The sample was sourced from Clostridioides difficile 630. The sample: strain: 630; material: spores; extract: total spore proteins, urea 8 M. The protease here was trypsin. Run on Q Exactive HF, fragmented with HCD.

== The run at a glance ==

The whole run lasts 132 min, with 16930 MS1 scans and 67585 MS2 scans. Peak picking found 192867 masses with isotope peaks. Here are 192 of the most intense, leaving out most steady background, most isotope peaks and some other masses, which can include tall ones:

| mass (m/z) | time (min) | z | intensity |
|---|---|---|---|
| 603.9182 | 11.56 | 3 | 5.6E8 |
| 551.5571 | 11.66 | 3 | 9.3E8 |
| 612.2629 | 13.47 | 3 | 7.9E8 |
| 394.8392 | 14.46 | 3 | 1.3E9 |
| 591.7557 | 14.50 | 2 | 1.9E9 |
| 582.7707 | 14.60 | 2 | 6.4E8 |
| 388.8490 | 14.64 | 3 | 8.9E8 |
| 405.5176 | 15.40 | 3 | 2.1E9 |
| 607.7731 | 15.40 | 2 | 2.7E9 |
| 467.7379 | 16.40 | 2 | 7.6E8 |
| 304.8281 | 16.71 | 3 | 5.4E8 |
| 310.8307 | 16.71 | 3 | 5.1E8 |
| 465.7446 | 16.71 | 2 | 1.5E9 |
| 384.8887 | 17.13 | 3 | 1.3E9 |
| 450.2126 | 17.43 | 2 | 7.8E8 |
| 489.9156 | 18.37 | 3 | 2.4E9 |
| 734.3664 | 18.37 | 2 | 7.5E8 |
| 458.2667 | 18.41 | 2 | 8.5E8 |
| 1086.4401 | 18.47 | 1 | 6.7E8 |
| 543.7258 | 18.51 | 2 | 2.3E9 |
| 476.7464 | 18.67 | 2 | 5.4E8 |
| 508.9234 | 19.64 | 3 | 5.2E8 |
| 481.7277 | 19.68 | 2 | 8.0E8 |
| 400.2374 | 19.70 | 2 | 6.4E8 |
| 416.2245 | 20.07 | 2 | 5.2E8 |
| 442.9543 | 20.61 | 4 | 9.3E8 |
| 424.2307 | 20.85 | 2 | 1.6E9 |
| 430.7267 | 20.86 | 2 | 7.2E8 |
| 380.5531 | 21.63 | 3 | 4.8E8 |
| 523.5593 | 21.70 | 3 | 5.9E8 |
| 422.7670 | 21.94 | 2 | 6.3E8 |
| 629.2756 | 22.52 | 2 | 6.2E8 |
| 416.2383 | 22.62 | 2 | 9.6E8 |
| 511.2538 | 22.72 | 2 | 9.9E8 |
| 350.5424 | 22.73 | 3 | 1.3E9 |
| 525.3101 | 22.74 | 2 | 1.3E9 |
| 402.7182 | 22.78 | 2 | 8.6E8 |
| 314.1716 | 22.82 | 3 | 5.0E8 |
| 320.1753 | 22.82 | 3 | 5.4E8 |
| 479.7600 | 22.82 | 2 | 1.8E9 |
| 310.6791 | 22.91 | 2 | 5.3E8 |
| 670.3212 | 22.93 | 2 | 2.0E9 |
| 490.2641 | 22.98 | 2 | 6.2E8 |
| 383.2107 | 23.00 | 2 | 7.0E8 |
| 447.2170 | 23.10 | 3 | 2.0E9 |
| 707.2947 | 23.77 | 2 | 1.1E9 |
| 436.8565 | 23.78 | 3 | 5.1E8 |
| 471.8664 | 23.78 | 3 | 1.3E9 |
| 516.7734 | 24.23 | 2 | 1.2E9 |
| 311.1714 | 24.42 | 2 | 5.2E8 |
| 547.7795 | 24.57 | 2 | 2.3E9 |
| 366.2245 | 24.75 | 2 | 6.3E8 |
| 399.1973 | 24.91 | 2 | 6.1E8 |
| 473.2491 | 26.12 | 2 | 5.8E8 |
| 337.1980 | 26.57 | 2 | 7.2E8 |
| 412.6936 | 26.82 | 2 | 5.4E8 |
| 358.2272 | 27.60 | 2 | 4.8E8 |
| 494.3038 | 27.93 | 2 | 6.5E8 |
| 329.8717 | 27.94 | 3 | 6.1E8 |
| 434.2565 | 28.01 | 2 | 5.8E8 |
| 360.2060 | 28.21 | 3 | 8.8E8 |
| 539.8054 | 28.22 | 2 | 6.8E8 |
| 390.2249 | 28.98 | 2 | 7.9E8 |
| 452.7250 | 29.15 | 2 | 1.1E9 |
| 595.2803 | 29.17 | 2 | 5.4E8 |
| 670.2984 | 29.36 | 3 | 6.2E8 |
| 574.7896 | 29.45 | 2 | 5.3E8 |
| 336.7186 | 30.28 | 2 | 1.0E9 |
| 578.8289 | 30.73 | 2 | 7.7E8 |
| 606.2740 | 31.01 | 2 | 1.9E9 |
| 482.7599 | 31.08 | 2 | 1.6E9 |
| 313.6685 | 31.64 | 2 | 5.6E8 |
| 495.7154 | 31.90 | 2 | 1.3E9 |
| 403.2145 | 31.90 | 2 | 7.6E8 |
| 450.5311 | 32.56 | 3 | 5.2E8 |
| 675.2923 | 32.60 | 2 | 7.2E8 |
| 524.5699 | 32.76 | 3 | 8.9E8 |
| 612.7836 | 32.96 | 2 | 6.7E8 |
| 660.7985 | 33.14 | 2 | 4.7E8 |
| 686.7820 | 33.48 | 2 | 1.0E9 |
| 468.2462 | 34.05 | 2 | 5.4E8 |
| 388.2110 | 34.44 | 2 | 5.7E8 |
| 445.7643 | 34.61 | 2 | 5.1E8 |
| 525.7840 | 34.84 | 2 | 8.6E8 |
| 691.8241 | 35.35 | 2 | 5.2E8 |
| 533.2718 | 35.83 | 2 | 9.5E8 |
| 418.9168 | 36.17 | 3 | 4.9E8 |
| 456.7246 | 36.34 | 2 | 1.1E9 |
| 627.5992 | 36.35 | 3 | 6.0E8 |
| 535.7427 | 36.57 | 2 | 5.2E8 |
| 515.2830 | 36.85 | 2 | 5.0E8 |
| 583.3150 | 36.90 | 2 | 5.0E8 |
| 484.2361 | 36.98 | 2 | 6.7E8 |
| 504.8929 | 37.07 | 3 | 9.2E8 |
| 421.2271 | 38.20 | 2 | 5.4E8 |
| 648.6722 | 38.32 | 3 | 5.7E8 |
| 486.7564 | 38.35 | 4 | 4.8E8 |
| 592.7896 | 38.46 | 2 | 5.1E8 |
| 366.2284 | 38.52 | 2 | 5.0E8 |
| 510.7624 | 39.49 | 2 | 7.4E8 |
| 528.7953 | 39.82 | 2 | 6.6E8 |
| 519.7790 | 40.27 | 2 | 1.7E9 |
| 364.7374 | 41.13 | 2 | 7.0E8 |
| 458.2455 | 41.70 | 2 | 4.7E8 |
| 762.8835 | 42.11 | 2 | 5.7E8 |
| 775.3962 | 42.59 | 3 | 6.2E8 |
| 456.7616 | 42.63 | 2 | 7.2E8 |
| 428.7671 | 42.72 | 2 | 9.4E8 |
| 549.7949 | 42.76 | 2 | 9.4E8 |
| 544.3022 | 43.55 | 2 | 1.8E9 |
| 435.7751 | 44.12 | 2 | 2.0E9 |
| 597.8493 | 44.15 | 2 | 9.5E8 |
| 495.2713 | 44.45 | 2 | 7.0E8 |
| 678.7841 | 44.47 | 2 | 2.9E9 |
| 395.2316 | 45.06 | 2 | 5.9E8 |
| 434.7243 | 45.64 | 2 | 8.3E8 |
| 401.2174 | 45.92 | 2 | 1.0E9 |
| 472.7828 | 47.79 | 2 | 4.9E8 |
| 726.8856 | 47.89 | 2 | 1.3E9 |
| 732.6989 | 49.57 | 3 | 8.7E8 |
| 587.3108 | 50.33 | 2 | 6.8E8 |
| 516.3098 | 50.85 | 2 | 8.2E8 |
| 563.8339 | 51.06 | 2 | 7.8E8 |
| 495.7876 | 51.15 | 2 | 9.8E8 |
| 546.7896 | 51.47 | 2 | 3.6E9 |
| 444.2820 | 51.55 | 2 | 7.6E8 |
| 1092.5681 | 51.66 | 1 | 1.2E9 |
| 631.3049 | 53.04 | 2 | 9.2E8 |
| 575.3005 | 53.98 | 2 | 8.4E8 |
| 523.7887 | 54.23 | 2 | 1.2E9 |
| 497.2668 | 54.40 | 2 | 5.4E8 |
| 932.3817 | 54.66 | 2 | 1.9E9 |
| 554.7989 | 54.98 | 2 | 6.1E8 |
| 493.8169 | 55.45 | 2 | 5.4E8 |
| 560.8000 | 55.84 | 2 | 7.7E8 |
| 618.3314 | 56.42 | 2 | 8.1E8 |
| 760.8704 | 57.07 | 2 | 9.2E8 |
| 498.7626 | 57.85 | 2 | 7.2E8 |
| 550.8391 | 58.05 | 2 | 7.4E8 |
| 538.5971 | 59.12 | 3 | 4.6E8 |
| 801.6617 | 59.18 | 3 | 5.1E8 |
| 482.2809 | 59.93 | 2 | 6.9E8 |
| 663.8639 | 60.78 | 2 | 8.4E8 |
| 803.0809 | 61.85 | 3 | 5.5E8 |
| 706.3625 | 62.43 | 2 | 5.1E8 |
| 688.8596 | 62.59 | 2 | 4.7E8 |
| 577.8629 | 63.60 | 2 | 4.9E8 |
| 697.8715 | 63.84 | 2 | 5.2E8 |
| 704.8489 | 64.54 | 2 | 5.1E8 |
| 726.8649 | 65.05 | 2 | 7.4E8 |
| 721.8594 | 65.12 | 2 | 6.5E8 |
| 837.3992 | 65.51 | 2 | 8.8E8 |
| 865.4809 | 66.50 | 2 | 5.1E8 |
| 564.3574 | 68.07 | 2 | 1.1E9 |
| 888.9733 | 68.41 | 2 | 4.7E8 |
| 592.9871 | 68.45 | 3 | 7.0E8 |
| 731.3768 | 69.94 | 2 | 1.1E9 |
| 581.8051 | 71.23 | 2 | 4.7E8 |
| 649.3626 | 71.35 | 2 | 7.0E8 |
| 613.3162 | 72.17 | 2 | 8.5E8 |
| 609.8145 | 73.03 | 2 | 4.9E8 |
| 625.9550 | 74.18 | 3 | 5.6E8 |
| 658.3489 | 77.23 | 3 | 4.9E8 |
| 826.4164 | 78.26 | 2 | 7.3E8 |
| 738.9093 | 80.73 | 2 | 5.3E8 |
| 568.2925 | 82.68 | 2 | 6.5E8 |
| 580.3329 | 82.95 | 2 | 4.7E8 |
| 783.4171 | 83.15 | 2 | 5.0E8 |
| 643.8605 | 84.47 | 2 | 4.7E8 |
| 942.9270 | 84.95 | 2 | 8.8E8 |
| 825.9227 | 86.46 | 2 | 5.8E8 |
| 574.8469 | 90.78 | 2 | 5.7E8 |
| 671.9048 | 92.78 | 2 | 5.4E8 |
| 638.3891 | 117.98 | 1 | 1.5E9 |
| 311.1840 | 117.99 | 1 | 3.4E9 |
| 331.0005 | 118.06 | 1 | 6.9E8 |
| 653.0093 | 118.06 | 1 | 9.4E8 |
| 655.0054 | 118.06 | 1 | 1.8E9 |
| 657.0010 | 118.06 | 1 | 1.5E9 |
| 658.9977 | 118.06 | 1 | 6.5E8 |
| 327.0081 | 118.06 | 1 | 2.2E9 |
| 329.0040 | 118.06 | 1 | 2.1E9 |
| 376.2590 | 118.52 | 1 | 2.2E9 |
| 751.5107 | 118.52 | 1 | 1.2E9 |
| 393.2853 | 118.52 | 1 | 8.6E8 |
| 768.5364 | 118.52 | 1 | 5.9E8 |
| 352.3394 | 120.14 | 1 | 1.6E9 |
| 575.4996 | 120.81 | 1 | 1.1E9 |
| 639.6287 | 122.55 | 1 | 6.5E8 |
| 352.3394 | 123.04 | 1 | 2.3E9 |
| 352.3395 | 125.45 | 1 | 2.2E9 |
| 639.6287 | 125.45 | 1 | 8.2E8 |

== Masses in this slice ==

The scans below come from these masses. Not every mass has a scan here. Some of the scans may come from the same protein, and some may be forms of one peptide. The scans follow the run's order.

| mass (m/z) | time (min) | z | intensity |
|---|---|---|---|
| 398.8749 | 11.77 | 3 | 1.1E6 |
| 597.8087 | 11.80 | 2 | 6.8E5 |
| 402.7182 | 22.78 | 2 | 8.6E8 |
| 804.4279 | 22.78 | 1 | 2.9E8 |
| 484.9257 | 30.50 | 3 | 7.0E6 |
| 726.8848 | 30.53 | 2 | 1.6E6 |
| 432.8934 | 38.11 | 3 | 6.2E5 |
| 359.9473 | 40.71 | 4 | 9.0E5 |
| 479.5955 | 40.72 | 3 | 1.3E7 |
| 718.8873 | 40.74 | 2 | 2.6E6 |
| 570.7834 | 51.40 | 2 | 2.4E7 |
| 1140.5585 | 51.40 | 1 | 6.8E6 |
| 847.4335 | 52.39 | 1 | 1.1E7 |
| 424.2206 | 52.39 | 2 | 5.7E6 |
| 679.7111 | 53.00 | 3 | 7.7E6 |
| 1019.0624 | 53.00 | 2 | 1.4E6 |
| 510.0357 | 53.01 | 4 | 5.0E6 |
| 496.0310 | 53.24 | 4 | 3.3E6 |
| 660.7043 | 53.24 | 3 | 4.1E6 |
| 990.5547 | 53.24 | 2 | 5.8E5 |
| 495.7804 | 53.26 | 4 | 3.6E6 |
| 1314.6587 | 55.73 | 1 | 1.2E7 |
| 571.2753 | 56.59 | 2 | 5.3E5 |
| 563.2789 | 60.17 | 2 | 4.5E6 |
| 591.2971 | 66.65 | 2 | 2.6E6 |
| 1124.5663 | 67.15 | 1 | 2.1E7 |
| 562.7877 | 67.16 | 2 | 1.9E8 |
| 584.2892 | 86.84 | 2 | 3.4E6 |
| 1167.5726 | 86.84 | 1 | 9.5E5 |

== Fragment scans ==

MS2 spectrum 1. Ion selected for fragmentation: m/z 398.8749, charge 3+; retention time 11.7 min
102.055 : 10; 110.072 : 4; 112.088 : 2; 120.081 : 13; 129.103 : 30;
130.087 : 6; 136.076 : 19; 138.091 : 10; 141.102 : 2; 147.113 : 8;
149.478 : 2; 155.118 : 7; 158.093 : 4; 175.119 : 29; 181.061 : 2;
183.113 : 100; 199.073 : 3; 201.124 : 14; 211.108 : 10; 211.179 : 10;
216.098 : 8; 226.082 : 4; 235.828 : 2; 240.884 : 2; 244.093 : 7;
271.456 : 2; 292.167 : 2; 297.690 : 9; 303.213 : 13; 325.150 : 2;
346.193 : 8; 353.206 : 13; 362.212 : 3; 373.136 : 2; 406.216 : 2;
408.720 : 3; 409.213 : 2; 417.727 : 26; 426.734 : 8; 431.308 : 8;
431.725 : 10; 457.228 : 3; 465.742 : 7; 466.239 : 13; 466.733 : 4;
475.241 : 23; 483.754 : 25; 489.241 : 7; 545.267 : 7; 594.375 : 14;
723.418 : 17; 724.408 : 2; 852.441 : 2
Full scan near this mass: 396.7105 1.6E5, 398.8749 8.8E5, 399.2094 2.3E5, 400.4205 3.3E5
Assigned peaks:
* 175.119 = y1 +R
* 303.213 = y2 +K
* 431.308 = y3 +K
* 594.375 = y4 +Y
* 297.690 = y4++
* 723.418 = y5 +E
* 362.212 = y5++
* 426.734 = y6++ +E
* 483.754 = y7++ +N
* 158.093 = y1-NH3
* 353.206 = y5-H2O++
* 417.727 = y6-H2O++
* 475.241 = y7-NH3++
* 211.108 = b2-H2O
* 325.150 = b3-H2O
* 102.055 = a1
* 201.124 = a2
* 216.098 = int NE-CO
* 226.082 = int NE-H2O
* 244.093 = int NE
* 292.167 = int YK
* 373.136 = int NEE
* 112.088 = R-NH3 immonium
* 136.076 = Y immonium
Best candidate: EVNEEYKKR, probability 99%

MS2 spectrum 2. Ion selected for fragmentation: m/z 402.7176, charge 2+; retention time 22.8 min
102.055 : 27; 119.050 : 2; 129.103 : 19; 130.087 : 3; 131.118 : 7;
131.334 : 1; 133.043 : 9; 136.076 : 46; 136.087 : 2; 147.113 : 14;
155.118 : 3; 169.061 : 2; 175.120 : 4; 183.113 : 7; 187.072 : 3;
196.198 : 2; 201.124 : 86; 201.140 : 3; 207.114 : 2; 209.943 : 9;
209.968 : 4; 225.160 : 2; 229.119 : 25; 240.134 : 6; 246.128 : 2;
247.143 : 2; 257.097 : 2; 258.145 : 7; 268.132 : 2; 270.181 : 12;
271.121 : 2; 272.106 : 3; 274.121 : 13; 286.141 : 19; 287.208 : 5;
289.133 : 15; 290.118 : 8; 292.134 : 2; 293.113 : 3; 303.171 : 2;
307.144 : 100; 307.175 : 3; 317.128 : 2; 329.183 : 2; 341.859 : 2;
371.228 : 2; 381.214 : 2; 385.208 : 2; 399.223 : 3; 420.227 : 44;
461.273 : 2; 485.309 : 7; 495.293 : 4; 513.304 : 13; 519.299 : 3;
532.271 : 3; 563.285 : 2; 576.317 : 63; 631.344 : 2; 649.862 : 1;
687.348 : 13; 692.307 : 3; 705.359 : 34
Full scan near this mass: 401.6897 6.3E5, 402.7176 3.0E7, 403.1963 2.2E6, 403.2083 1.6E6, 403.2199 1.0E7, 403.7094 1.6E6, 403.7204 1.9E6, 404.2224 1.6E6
Assigned peaks:
* 147.113 = y1 +K
* 307.144 = y2 +C(cam)
* 420.227 = y3 +I
* 519.299 = y4 +V
* 576.317 = y5 +G
* 705.359 = y6 +E
* 229.119 = b2 +VE
* 286.141 = b3 +G
* 385.208 = b4 +V
* 129.103 = y1-H2O
* 130.087 = y1-NH3
* 289.133 = y2-H2O
* 290.118 = y2-NH3
* 687.348 = y6-H2O
* 268.132 = b3-H2O
* 201.124 = a2
* 258.145 = a3
* 169.061 = int EG-H2O
* 187.072 = int EG
* 246.128 = int IC(cam)-CO
* 270.181 = int GVI
* 274.121 = int IC(cam)
* 399.223 = int EGVI
* 102.055 = E immonium
* 133.043 = C(cam) immonium
Best candidate: VEGVIC(cam)K, probability 99%

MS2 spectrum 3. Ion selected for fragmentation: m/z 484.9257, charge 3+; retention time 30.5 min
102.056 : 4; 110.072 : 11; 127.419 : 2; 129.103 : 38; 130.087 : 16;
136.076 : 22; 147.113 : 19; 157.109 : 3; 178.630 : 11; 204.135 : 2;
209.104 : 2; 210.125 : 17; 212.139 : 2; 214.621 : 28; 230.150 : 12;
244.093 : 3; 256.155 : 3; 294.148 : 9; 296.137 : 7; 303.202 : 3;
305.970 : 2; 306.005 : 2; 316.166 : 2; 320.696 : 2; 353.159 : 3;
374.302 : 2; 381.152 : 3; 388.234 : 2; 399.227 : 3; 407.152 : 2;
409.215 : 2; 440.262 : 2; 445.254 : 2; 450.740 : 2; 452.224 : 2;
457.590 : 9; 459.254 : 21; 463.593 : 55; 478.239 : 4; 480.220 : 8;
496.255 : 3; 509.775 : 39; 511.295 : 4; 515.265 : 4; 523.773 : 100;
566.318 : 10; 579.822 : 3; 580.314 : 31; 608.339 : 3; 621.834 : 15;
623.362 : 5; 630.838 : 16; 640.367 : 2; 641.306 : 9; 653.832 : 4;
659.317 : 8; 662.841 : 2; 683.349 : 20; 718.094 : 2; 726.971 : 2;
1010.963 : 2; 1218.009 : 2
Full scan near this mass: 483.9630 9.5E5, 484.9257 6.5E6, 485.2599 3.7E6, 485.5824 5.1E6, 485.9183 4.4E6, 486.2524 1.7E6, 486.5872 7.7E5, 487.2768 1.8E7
Assigned peaks:
* 147.113 = y1 +K
* 294.148 = y2 +M(ox)
* 157.109 = b2++ +RR
* 214.621 = b3++ +D
* 320.696 = b5++ +VL
* 459.254 = b7++ +YN
* 523.773 = b8++ +E
* 580.314 = b9++ +L
* 653.832 = b10++ +M(ox)
* 129.103 = y1-H2O
* 130.087 = y1-NH3
* 230.150 = y2-CH4SO
* 623.362 = b5-NH3
* 450.740 = b7-NH3++
* 515.265 = b8-NH3++
* 463.593 = prec-CH4SO+++
* 244.093 = int NE
* 102.056 = E immonium
* 136.076 = Y immonium
Best candidate: RRDVLYNELM(ox)K, probability 99%
Further peaks fit a co-eluting peptide: ASHLSYIGDAHVGK, charge 3, m/z 485.58; its peaks: y2 204.135, b3 296.137, y3 303.202, y4 440.262, b5 496.255, b6 659.317, y7 683.349

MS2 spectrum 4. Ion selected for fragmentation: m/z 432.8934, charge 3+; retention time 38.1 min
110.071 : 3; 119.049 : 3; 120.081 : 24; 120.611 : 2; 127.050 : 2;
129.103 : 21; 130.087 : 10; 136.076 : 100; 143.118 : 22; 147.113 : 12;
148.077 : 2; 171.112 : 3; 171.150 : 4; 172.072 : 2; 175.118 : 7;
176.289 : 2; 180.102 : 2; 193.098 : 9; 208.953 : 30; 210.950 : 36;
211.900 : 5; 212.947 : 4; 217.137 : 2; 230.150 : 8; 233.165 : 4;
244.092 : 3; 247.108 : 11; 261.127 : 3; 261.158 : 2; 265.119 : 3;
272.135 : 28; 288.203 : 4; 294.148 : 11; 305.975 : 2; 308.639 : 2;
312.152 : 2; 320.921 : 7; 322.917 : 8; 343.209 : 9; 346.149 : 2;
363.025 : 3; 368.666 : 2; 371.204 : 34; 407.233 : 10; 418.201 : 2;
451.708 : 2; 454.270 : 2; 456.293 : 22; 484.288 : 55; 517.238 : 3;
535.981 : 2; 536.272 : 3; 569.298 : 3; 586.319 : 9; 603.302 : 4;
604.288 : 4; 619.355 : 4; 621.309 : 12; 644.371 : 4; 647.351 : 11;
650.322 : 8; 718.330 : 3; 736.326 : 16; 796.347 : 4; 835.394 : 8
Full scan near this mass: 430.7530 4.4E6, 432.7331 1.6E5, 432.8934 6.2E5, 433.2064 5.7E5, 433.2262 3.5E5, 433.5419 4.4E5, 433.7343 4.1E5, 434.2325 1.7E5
Assigned peaks:
* 147.113 = y1 +K
* 294.148 = y2 +M(ox)
* 407.233 = y3 +L
* 536.272 = y4 +E
* 650.322 = y5 +N
* 272.135 = b2 +RD
* 371.204 = b3 +V
* 484.288 = b4 +L
* 647.351 = b5 +Y
* 129.103 = y1-H2O
* 130.087 = y1-NH3
* 230.150 = y2-CH4SO
* 586.319 = y5-CH4SO
* 796.347 = y6-NH3
* 343.209 = a3
* 456.293 = a4
* 619.355 = a5
* 244.092 = int NE
* 261.127 = int LM(ox)
* 136.076 = Y immonium
Best candidate: RDVLYNELM(ox)K, probability 99%

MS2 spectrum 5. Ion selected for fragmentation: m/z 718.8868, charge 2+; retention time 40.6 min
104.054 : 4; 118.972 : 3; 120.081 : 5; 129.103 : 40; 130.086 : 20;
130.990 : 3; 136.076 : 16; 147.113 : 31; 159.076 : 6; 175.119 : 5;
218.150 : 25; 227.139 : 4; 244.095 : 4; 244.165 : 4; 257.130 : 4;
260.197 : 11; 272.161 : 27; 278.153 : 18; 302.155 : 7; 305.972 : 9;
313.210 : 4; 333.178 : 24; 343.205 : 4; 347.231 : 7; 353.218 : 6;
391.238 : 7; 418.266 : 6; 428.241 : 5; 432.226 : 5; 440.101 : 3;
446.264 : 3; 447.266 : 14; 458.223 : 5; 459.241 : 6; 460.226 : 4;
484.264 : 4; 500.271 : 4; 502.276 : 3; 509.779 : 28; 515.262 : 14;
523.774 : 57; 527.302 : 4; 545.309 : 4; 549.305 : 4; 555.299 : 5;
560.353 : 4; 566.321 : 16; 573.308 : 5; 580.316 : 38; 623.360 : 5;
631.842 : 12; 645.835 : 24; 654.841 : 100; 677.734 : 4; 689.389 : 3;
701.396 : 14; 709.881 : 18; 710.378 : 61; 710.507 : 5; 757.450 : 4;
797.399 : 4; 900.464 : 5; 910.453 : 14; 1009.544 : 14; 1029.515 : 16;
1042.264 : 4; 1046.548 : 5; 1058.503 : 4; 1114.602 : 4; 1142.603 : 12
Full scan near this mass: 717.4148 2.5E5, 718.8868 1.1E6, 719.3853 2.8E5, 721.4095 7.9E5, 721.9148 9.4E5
Compared with scan 3, the neutral mass is about 16.00 Da lighter. Recurring here: scan 3's b8++, b9++ and y1. Shifted by that mass, divided by the ion's charge: that scan's b10++ to 645.835, y2 to 278.153.
Assigned peaks:
* 147.113 = y1 +K
* 278.153 = y2 +M
* 391.238 = y3 +L
* 797.399 = y6 +YNE
* 1009.544 = y8 +VL
* 313.210 = b2 +RR
* 428.241 = b3 +D
* 527.302 = b4 +V
* 1046.548 = b8
* 523.774 = b8++
* 580.316 = b9++ +L
* 645.835 = b10++ +M
* 129.103 = y1-H2O
* 130.086 = y1-NH3
* 502.276 = y4-H2O
* 631.842 = y10-H2O++
* 623.360 = b5-NH3
* 900.464 = b7-NH3
* 1029.515 = b8-NH3
* 515.262 = b8-NH3++
* 1142.603 = b9-NH3
* 709.881 = prec-H2O++
* 710.378 = prec-NH3++
* 244.095 = int NE
* 104.054 = M immonium
* 136.076 = Y immonium
Best candidate: RRDVLYNELMK, probability 99%

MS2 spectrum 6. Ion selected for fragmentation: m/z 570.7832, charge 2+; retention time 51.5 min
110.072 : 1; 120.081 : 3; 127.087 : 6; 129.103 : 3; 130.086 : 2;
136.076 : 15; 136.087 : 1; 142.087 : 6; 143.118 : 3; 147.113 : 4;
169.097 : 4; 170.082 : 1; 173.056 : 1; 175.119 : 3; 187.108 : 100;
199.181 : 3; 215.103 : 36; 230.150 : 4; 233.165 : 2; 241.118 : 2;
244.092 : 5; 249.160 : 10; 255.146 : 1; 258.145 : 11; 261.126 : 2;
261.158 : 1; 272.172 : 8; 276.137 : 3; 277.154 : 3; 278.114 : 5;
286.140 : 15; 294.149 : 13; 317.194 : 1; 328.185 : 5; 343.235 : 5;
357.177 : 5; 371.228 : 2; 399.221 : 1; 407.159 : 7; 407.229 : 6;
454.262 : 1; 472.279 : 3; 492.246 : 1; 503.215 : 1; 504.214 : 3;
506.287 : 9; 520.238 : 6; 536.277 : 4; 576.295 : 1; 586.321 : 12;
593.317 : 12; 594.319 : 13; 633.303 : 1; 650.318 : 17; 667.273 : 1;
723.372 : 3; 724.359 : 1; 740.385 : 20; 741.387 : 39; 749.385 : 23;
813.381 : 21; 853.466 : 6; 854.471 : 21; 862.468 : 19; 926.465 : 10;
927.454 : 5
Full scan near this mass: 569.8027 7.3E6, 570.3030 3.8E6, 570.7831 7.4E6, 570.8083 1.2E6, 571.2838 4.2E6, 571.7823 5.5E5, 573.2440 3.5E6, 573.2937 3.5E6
Against scan 4, the neutral mass is about 156.11 Da lighter. Shared peaks include that scan's y1, y2, y3, y4 and y5. Shifted by that mass: that scan's b3 to 215.103 (b2 here), b4 to 328.185 (b3 here).
Assigned peaks:
* 147.113 = y1 +K
* 294.149 = y2 +M(ox)
* 407.229 = y3 +L
* 536.277 = y4 +E
* 650.318 = y5 +N
* 813.381 = y6 +Y
* 926.465 = y7 +L
* 215.103 = b2 +DV
* 328.185 = b3 +L
* 129.103 = y1-H2O
* 130.086 = y1-NH3
* 230.150 = y2-CH4SO
* 276.137 = y2-H2O
* 343.235 = y3-CH4SO
* 472.279 = y4-CH4SO
* 586.321 = y5-CH4SO
* 749.385 = y6-CH4SO
* 862.468 = y7-CH4SO
* 187.108 = a2
* 244.092 = int NE
* 249.160 = int LY-CO
* 261.126 = int LM(ox)
* 277.154 = int LY
* 278.114 = int YN
* 357.177 = int NEL
* 407.159 = int YNE
* 504.214 = int NELM(ox)
* 520.238 = int LYNE
* 136.076 = Y immonium
Best candidate: DVLYNELM(ox)K, probability 99%

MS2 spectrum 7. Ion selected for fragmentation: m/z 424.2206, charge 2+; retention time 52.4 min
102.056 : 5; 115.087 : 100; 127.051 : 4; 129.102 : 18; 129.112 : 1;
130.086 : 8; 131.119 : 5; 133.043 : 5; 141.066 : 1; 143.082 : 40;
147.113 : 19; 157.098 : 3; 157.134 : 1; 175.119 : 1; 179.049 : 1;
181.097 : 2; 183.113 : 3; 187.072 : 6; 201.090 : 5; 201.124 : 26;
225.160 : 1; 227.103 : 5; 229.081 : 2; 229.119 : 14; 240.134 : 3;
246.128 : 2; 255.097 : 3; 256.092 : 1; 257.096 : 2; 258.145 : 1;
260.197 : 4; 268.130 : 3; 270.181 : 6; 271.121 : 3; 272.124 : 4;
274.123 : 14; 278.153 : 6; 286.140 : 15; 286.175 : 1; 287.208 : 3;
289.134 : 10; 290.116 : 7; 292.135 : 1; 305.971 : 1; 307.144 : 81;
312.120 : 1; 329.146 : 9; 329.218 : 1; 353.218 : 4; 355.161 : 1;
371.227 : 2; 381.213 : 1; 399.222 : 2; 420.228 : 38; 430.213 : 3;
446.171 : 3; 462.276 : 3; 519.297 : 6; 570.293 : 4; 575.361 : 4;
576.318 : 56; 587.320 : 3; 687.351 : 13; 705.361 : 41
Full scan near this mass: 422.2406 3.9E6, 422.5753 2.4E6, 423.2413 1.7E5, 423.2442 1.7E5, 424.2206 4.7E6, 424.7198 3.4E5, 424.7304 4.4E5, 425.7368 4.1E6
Compared with scan 2, this peptide measures about 43.01 Da heavier. Shared peaks include scan 2's y1, y2, y3, y4, y5 and y6. Moved by the same mass: that scan's b2 to 272.124, b3 to 329.146.
Assigned peaks:
* 147.113 = y1 +K
* 307.144 = y2 +C(cam)
* 420.228 = y3 +I
* 519.297 = y4 +V
* 576.318 = y5 +G
* 705.361 = y6 +E
* 143.082 = b1 +(carb)-V
* 272.124 = b2 +E
* 329.146 = b3 +G
* 129.102 = y1-H2O
* 130.086 = y1-NH3
* 289.134 = y2-H2O
* 290.116 = y2-NH3
* 687.351 = y6-H2O
* 115.087 = a1
* 157.098 = int GV
* 187.072 = int EG
* 246.128 = int IC(cam)-CO
* 268.130 = int EGV-H2O
* 270.181 = int GVI
* 274.123 = int IC(cam)
* 286.140 = int EGV
* 399.222 = int EGVI
* 430.213 = int GVIC(cam)
* 102.056 = E immonium
* 133.043 = C(cam) immonium
Best candidate: (carb)-VEGVIC(cam)K, probability 85%

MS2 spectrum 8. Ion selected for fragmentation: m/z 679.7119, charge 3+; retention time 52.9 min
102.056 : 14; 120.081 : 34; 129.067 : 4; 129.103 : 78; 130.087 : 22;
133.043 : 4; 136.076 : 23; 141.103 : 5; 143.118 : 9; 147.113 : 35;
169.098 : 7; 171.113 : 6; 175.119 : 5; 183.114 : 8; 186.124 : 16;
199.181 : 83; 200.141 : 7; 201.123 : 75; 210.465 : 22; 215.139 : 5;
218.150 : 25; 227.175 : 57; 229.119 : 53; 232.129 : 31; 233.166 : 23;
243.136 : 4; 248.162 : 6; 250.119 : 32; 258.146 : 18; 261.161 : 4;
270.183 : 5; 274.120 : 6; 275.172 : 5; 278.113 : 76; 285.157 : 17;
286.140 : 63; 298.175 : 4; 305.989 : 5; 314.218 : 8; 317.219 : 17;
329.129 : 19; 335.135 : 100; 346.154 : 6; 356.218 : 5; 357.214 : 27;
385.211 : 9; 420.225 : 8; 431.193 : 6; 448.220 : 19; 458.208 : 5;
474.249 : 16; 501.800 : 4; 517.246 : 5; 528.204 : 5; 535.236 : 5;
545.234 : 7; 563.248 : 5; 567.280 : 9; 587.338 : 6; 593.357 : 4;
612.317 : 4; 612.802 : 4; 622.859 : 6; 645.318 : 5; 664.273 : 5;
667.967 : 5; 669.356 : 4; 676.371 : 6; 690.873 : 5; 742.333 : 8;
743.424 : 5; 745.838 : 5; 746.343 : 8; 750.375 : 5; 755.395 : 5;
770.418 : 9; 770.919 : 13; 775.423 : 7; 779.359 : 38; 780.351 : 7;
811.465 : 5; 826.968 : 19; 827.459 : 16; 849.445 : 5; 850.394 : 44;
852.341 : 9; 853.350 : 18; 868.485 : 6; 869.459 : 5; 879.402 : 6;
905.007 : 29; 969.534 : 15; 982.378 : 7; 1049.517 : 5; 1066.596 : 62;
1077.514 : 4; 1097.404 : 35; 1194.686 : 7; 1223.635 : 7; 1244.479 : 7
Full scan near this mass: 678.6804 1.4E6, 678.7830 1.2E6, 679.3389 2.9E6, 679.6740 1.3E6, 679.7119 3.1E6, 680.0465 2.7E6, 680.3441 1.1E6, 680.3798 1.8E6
Relative to scan 2, the neutral mass is about 1232.69 Da heavier. Shared peaks include scan 2's b2, b3, b4 and y1.
Assigned peaks:
* 147.113 = y1 +K
* 218.150 = y2 +A
* 317.219 = y3 +V
* 593.357 = y5 +YI
* 811.465 = y7 +AF
* 868.485 = y8 +G
* 969.534 = y9 +T
* 1066.596 = y10 +P
* 1194.686 = y11 +K
* 770.418 = y13++ +C(cam)K(cam)
* 826.968 = y14++ +I
* 905.007 = y16++ +GV
* 229.119 = b2 +VE
* 286.140 = b3 +G
* 385.211 = b4 +V
* 129.103 = y1-H2O
* 130.087 = y1-NH3
* 200.141 = y2-H2O
* 201.123 = a2
* 258.146 = a3
* 357.214 = a4
* 270.183 = int GVI
* 474.249 = int C(cam)K(cam)K
* 102.056 = E immonium
* 120.081 = F immonium
* 133.043 = C(cam) immonium
* 136.076 = Y immonium
* 770.919 = y13++ M+1
Best candidate: VEGVIC(cam)K(cam)KPTGAFYIVAK, probability 80%; else VEGVIC(cam)KK(cam)PTGAFYIVAK, probability 5%
The site of the modification is ambiguous.

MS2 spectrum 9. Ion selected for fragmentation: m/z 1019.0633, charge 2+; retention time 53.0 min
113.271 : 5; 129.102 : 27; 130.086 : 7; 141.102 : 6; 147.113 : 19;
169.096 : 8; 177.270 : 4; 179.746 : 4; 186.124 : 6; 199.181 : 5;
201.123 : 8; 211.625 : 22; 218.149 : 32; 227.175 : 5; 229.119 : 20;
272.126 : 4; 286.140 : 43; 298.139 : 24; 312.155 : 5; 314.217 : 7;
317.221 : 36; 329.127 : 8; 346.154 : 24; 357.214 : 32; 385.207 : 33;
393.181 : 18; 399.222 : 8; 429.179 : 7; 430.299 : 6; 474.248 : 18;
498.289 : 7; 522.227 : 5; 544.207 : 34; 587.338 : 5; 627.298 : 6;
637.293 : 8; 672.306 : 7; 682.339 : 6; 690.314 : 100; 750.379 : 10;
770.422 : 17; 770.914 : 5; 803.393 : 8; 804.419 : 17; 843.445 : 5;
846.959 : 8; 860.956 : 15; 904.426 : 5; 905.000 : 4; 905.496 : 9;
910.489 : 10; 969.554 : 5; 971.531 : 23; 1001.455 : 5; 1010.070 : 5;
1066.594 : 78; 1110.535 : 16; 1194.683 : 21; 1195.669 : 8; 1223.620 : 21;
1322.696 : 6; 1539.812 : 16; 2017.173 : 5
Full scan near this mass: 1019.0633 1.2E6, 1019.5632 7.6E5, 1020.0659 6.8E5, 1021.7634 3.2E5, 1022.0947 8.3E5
Relative to scan 2, this peptide measures about 1232.69 Da heavier. Shared peaks include scan 2's b2, b3, b4 and y1. Moved by the same mass: that scan's y2 to 1539.812 (y13 here).
Assigned peaks:
* 147.113 = y1 +K
* 218.149 = y2 +A
* 317.221 = y3 +V
* 430.299 = y4 +I
* 969.554 = y9
* 1066.594 = y10 +P
* 1194.683 = y11 +K
* 1539.812 = y13 +C(cam)K(cam)
* 770.422 = y13++
* 905.000 = y16++ +GVI
* 229.119 = b2 +VE
* 286.140 = b3 +G
* 385.207 = b4 +V
* 498.289 = b5 +I
* 843.445 = b7 +C(cam)K(cam)
* 971.531 = b8 +K
* 804.419 = b14++
* 860.956 = b15++ +I
* 910.489 = b16++ +V
* 129.102 = y1-H2O
* 130.086 = y1-NH3
* 201.123 = a2
* 357.214 = a4
* 1010.070 = prec-H2O++
* 314.217 = int K(cam)K
* 346.154 = int C(cam)K(cam)
* 399.222 = int EGVI
* 474.248 = int C(cam)K(cam)K
* 637.293 = int PTGAFY
* 905.496 = y16++ M+1
Best candidate: VEGVIC(cam)K(cam)KPTGAFYIVAK, probability 90%

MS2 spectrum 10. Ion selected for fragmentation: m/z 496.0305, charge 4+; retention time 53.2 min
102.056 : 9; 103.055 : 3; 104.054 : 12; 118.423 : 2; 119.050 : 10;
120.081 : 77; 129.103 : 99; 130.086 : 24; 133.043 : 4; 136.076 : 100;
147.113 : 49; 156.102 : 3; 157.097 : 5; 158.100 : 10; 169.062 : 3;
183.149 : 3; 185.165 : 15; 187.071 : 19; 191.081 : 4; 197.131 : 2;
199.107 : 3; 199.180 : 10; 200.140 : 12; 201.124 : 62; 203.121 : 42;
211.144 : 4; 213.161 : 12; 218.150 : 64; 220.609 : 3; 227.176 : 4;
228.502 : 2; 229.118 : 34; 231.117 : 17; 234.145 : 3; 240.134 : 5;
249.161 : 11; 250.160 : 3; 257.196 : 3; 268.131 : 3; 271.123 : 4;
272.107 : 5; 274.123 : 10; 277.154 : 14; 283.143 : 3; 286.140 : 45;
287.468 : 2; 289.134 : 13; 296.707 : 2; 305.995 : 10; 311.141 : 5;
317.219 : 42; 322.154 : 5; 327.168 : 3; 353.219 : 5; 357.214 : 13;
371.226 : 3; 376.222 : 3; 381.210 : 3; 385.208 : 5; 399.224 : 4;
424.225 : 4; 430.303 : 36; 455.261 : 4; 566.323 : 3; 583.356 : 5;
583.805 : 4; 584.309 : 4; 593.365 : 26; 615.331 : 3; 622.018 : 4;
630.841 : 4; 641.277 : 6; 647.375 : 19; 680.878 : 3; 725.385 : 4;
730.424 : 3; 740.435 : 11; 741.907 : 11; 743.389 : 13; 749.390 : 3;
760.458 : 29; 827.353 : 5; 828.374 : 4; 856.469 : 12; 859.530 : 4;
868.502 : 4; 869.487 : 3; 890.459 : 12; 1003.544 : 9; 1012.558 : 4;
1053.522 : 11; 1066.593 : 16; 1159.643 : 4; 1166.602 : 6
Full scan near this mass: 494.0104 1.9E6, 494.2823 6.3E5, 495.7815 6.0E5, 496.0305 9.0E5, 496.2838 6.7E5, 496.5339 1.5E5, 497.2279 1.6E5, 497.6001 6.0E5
Assigned peaks:
* 147.113 = y1 +K
* 218.150 = y2 +A
* 317.219 = y3 +V
* 430.303 = y4 +I
* 593.365 = y5 +Y
* 740.435 = y6 +F
* 868.502 = y8 +GA
* 1066.593 = y10 +PT
* 741.907 = y13++ +C(cam)KK
* 229.118 = b2 +VE
* 286.140 = b3 +G
* 385.208 = b4 +V
* 129.103 = y1-H2O
* 130.086 = y1-NH3
* 200.140 = y2-H2O
* 268.131 = b3-H2O
* 201.124 = a2
* 357.214 = a4
* 157.097 = int GV
* 169.062 = int EG-H2O
* 185.165 = int VI-CO
* 187.071 = int EG
* 199.107 = int PT
* 213.161 = int VI
* 249.161 = int YI-CO
* 257.196 = int KK
* 274.123 = int IC(cam)
* 277.154 = int YI
* 283.143 = int FY-CO
* 289.134 = int C(cam)K
* 311.141 = int FY
* 327.168 = int PTGA
* 376.222 = int YIV
* 399.224 = int EGVI
* 424.225 = int FYI
* 102.056 = E immonium
* 120.081 = F immonium
* 133.043 = C(cam) immonium
* 136.076 = Y immonium
Best candidate: VEGVIC(cam)KKPTGAFYIVAK picked at isotope +1, probability 99%

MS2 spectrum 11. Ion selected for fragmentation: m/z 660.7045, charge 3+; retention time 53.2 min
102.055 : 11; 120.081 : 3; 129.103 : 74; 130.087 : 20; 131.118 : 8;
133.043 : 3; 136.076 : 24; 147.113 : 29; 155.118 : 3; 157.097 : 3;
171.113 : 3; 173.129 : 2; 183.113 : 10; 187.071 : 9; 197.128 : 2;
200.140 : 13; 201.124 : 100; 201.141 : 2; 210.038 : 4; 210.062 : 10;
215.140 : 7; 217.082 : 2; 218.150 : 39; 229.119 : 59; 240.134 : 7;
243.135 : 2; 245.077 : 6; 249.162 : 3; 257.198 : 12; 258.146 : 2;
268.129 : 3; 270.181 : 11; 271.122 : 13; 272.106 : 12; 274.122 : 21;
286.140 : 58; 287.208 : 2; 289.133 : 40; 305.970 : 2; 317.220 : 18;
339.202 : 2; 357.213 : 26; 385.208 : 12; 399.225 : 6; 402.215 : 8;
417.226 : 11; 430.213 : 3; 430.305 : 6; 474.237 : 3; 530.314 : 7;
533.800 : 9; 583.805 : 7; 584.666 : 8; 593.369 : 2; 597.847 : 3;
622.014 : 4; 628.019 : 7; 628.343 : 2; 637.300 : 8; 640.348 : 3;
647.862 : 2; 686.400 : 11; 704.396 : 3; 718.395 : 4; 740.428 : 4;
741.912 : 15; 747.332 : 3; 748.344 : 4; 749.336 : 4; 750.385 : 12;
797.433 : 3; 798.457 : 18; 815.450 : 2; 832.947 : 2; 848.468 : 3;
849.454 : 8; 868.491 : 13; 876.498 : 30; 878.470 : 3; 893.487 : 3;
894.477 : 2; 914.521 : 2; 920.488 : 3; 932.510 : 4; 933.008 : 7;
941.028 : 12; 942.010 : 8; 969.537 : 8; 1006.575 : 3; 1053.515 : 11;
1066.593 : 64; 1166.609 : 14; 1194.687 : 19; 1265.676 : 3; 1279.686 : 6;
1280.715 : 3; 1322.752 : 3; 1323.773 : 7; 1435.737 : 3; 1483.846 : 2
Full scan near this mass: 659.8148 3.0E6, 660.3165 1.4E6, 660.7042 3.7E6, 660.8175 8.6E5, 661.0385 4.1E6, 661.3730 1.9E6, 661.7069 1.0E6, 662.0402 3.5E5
Relative to scan 9, the neutral mass is about 57.02 Da lighter. Shared peaks include that scan's b4, y1, y2, y3, y4, y9, y10 and y11. Shifted by that mass, divided by the ion's charge: that scan's b8 to 914.521, y13++ to 741.912, y16++ to 876.498.
Assigned peaks:
* 147.113 = y1 +K
* 218.150 = y2 +A
* 317.220 = y3 +V
* 430.305 = y4 +I
* 593.369 = y5 +Y
* 740.428 = y6 +F
* 868.491 = y8 +GA
* 969.537 = y9 +T
* 1066.593 = y10 +P
* 533.800 = y10++
* 1194.687 = y11 +K
* 597.847 = y11++
* 741.912 = y13++ +C(cam)K
* 798.457 = y14++ +I
* 876.498 = y16++ +GV
* 584.666 = y16+++
* 941.028 = y17++ +E
* 229.119 = b2 +VE
* 286.140 = b3 +G
* 385.208 = b4 +V
* 914.521 = b8
* 129.103 = y1-H2O
* 130.087 = y1-NH3
* 200.140 = y2-H2O
* 932.510 = y17-NH3++
* 268.129 = b3-H2O
* 201.124 = a2
* 258.146 = a3
* 357.213 = a4
* 157.097 = int GV
* 171.113 = int VA
* 187.071 = int EG
* 257.198 = int KK
* 270.181 = int GVI
* 274.122 = int IC(cam)
* 289.133 = int C(cam)K
* 399.225 = int EGVI
* 402.215 = int IC(cam)K
* 417.226 = int C(cam)KK
* 430.213 = int GVIC(cam)
* 474.237 = int PTGAF
* 530.314 = int IC(cam)KK
* 637.300 = int PTGAFY
* 102.055 = E immonium
* 120.081 = F immonium
* 133.043 = C(cam) immonium
* 136.076 = Y immonium
* 201.141 = y2-H2O M+1
* 933.008 = y17-NH3++ M+1
Best candidate: VEGVIC(cam)KKPTGAFYIVAK, probability 99%

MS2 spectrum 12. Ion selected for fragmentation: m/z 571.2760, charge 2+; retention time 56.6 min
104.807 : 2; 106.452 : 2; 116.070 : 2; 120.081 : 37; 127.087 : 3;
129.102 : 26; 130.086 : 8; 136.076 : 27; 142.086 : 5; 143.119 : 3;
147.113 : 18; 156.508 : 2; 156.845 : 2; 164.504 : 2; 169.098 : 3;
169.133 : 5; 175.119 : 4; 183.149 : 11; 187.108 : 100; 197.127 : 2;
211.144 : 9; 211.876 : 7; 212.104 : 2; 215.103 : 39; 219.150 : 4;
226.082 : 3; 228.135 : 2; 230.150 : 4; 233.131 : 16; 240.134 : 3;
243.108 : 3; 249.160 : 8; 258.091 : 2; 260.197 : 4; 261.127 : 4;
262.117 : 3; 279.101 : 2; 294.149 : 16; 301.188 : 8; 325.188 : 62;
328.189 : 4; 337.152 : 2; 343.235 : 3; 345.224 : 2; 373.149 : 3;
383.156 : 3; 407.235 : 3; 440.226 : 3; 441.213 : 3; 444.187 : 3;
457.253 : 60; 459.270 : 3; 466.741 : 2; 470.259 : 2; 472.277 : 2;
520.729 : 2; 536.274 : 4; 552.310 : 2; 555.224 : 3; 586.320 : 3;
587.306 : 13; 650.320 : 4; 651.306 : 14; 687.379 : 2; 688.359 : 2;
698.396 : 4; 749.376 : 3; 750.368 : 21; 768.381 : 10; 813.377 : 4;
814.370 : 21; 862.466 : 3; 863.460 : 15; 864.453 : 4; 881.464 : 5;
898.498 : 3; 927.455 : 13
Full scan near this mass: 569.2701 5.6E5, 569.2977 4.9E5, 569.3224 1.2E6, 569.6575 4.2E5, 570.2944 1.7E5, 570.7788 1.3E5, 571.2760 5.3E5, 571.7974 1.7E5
Relative to scan 6, this peptide measures about 0.99 Da heavier. The peaks in common include scan 6's b2, b3, y1, y2, y3 and y4. Shifted by that mass: that scan's y5 to 651.306, y6 to 814.370, y7 to 927.455.
Assigned peaks:
* 147.113 = y1 +K
* 294.149 = y2 +M(ox)
* 407.235 = y3 +L
* 536.274 = y4 +E
* 651.306 = y5 +N(deam)
* 814.370 = y6 +Y
* 927.455 = y7 +L
* 215.103 = b2 +DV
* 328.189 = b3 +L
* 129.102 = y1-H2O
* 130.086 = y1-NH3
* 230.150 = y2-CH4SO
* 343.235 = y3-CH4SO
* 472.277 = y4-CH4SO
* 587.306 = y5-CH4SO
* 750.368 = y6-CH4SO
* 863.460 = y7-CH4SO
* 187.108 = a2
* 136.076 = Y immonium
Best candidate: DVLYN(deam)ELM(ox)K, probability 99%

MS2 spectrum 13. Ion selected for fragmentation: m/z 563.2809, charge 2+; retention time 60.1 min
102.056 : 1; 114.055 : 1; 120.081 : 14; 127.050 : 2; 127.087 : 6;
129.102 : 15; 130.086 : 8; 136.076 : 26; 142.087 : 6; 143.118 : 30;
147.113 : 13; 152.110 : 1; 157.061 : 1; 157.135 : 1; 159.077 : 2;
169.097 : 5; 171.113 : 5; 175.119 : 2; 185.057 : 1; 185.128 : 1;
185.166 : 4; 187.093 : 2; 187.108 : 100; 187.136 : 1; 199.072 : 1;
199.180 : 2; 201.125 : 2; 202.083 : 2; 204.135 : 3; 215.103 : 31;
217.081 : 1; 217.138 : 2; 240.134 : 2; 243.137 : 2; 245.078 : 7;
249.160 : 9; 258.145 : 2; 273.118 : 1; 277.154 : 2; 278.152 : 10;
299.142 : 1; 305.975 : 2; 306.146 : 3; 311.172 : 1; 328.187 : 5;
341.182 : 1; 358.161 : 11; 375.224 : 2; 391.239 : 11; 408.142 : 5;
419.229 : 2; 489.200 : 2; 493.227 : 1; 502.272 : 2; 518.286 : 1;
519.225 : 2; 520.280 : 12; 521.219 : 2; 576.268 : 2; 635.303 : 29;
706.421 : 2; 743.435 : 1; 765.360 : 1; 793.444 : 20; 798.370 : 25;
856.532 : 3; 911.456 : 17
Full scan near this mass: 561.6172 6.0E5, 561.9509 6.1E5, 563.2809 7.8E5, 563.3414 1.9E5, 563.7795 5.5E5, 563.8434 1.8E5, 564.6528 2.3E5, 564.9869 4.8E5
Relative to scan 12, the neutral mass is about 15.99 Da lighter. Recurring here: scan 12's b2, b3 and y1. Moved by the same mass: scan 12's y2 to 278.152, y3 to 391.239, y4 to 520.280, y5 to 635.303, y6 to 798.370.
Assigned peaks:
* 147.113 = y1 +K
* 278.152 = y2 +M
* 391.239 = y3 +L
* 520.280 = y4 +E
* 635.303 = y5 +N(deam)
* 798.370 = y6 +Y
* 911.456 = y7 +L
* 215.103 = b2 +DV
* 328.187 = b3 +L
* 129.102 = y1-H2O
* 130.086 = y1-NH3
* 502.272 = y4-H2O
* 187.108 = a2
* 217.081 = int N(deam)E-CO
* 245.078 = int N(deam)E
* 249.160 = int LY-CO
* 277.154 = int LY
* 358.161 = int N(deam)EL
* 408.142 = int YN(deam)E
* 489.200 = int N(deam)ELM
* 102.056 = E immonium
* 136.076 = Y immonium
Best candidate: DVLYN(deam)ELMK, probability 99%

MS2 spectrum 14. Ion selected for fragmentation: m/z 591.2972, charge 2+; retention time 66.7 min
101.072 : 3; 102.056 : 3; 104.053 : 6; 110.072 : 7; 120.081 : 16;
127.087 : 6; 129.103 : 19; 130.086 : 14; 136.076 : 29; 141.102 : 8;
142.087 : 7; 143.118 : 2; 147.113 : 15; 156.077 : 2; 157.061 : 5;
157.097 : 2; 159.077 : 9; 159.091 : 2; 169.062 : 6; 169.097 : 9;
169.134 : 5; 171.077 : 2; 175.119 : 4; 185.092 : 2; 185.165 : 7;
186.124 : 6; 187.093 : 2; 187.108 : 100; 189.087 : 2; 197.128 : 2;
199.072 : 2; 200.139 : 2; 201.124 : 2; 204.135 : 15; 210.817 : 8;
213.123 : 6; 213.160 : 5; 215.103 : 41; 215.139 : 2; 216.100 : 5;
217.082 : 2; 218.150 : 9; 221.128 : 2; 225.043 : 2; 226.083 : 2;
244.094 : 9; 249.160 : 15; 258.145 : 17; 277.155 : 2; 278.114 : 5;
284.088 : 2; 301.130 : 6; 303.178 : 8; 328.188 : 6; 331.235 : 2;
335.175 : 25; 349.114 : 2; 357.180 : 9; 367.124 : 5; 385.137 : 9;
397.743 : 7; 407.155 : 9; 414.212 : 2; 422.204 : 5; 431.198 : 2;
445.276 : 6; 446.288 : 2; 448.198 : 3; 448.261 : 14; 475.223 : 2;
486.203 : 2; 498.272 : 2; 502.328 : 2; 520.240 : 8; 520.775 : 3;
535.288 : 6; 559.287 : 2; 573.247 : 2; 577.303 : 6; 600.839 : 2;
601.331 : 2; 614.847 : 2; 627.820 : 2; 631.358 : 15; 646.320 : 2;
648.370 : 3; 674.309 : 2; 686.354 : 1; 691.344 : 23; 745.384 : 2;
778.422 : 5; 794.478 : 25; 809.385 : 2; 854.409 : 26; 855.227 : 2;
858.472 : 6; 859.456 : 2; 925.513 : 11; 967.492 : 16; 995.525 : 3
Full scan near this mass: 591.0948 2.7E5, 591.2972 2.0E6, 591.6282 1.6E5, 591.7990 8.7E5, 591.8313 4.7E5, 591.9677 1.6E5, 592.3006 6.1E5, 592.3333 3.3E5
Assigned peaks:
* 204.135 = y1 +K(cam)
* 335.175 = y2 +M
* 448.261 = y3 +L
* 577.303 = y4 +E
* 691.344 = y5 +N
* 854.409 = y6 +Y
* 967.492 = y7 +L
* 215.103 = b2 +DV
* 328.188 = b3 +L
* 186.124 = y1-H2O
* 559.287 = y4-H2O
* 187.108 = a2
* 185.165 = int VL-CO
* 213.160 = int VL
* 216.100 = int NE-CO
* 226.083 = int NE-H2O
* 244.094 = int NE
* 249.160 = int LY-CO
* 277.155 = int LY
* 278.114 = int YN
* 357.180 = int NEL
* 407.155 = int YNE
* 520.240 = int LYNE
* 102.056 = E immonium
* 104.053 = M immonium
* 136.076 = Y immonium
Best candidate: DVLYNELMK(cam), probability 40%; else DVLYNELM(cam)K, probability 35%
The site of the modification is ambiguous.

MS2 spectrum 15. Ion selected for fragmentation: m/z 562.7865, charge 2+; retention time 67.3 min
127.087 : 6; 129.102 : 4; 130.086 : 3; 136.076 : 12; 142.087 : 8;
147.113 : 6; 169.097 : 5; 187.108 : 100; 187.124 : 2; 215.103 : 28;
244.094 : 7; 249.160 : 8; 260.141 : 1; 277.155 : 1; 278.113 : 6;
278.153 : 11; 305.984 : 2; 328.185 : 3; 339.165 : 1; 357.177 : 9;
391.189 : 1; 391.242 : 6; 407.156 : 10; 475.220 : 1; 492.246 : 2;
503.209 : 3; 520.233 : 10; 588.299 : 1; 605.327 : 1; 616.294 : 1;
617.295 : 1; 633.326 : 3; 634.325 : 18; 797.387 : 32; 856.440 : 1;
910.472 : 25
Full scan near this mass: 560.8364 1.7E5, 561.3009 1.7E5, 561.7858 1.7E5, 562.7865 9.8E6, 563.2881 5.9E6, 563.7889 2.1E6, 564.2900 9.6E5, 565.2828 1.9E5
Compared with scan 13, the neutral mass is about 0.99 Da lighter. The peaks in common include that scan's b2, b3, y1, y2 and y3. Moved by the same mass: that scan's y5 to 634.325, y6 to 797.387, y7 to 910.472.
Assigned peaks:
* 147.113 = y1 +K
* 278.153 = y2 +M
* 391.242 = y3 +L
* 634.325 = y5 +NE
* 797.387 = y6 +Y
* 910.472 = y7 +L
* 215.103 = b2 +DV
* 328.185 = b3 +L
* 129.102 = y1-H2O
* 130.086 = y1-NH3
* 260.141 = y2-H2O
* 617.295 = y5-NH3
* 187.108 = a2
* 244.094 = int NE
* 249.160 = int LY-CO
* 277.155 = int LY
* 278.113 = int YN
* 339.165 = int NEL-H2O
* 357.177 = int NEL
* 407.156 = int YNE
* 136.076 = Y immonium
Best candidate: DVLYNELMK, probability 99%

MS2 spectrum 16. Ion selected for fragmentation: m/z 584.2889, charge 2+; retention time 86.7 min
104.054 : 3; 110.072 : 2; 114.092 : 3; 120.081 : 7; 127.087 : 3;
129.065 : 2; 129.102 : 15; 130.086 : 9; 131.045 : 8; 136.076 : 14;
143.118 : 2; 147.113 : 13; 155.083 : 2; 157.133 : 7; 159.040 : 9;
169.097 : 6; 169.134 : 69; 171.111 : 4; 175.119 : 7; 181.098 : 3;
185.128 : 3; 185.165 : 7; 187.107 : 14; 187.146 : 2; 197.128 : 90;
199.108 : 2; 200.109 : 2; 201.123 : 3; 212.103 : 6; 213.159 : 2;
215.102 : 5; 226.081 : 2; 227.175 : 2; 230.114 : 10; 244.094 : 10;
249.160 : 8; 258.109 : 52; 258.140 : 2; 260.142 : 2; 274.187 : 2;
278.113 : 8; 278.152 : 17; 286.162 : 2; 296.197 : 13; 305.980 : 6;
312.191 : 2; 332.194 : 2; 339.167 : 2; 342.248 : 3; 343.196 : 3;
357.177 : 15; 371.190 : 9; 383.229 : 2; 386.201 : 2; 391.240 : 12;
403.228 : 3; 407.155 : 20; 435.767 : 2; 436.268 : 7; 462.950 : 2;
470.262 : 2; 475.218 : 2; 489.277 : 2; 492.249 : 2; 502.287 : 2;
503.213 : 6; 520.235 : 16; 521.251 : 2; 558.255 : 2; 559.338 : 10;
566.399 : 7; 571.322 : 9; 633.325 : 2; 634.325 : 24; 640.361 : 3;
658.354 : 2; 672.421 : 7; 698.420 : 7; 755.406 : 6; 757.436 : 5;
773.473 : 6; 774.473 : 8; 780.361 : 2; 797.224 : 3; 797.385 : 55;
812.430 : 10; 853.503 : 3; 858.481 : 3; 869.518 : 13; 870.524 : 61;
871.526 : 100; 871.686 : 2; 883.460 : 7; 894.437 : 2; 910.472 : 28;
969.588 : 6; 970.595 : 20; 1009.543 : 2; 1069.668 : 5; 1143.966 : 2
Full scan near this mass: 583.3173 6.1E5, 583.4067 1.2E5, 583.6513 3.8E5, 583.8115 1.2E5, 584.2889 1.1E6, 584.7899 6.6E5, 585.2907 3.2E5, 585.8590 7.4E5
Compared with scan 15, the neutral mass is about 43.00 Da heavier. Recurring here: scan 15's y1, y2, y3, y5, y6 and y7. Moved by the same mass: that scan's b2 to 258.109, b3 to 371.190.
Assigned peaks:
* 147.113 = y1 +K
* 278.152 = y2 +M
* 391.240 = y3 +L
* 634.325 = y5 +NE
* 797.385 = y6 +Y
* 910.472 = y7 +L
* 1009.543 = y8 +V
* 159.040 = b1 +(carb)-D
* 258.109 = b2 +V
* 371.190 = b3 +L
* 129.102 = y1-H2O
* 130.086 = y1-NH3
* 260.142 = y2-H2O
* 780.361 = y6-NH3
* 131.045 = a1
* 230.114 = a2
* 343.196 = a3
* 339.167 = int NEL-H2O
* 357.177 = int NEL
* 407.155 = int YNE
* 104.054 = M immonium
* 136.076 = Y immonium
Best candidate: (carb)-DVLYNELMK, probability 85%

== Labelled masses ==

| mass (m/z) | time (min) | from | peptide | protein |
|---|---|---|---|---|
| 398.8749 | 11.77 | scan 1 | EVNEEYKKR | aspB |
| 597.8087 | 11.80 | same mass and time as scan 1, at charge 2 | EVNEEYKKR | aspB |
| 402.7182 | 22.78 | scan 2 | VEGVIC(cam)K | aspB |
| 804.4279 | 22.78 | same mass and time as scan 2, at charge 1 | VEGVIC(cam)K | aspB |
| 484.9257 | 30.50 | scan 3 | RRDVLYNELM(ox)K | aspB |
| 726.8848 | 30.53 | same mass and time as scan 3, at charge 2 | RRDVLYNELM(ox)K | aspB |
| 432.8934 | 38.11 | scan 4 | RDVLYNELM(ox)K | aspB |
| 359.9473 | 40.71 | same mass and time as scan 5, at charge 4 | RRDVLYNELMK | aspB |
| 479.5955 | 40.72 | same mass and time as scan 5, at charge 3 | RRDVLYNELMK | aspB |
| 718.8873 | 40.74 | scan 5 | RRDVLYNELMK | aspB |
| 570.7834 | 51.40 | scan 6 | DVLYNELM(ox)K | aspB |
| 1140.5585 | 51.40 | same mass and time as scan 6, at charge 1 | DVLYNELM(ox)K | aspB |
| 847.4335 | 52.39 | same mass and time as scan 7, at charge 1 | (carb)-VEGVIC(cam)K | aspB |
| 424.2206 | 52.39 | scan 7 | (carb)-VEGVIC(cam)K | aspB |
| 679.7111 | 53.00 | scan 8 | VEGVIC(cam)K(cam)KPTGAFYIVAK (site uncertain) | aspB |
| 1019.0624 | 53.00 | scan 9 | VEGVIC(cam)K(cam)KPTGAFYIVAK | aspB |
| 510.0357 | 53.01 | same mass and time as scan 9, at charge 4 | VEGVIC(cam)K(cam)KPTGAFYIVAK | aspB |
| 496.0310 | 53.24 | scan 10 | VEGVIC(cam)KKPTGAFYIVAK picked at isotope +1 | aspB |
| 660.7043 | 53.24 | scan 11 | VEGVIC(cam)KKPTGAFYIVAK | aspB |
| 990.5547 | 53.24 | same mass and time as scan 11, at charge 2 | VEGVIC(cam)KKPTGAFYIVAK | aspB |
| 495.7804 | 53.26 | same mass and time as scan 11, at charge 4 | VEGVIC(cam)KKPTGAFYIVAK | aspB |
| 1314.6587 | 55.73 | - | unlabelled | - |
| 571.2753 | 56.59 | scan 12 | DVLYN(deam)ELM(ox)K | aspB |
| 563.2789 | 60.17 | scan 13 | DVLYN(deam)ELMK | aspB |
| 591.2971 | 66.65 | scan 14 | DVLYNELMK(cam) (only a guess) | aspB, if the peptide is right |
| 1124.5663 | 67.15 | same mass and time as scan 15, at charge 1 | DVLYNELMK | aspB |
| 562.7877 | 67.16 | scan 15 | DVLYNELMK | aspB |
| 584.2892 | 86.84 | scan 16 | (carb)-DVLYNELMK | aspB |
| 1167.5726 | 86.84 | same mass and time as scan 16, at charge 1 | (carb)-DVLYNELMK | aspB |

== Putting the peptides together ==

- Scans 1, 2, 3, 4, 5, 6, 7, 8, 9, 10, 11, 12, 13, 15 and 16: 6 peptides of Aminotransferase (aspB, Q18BK6). These scans cover residues 289-325 of its 398 residues. Scan 14 may belong here too.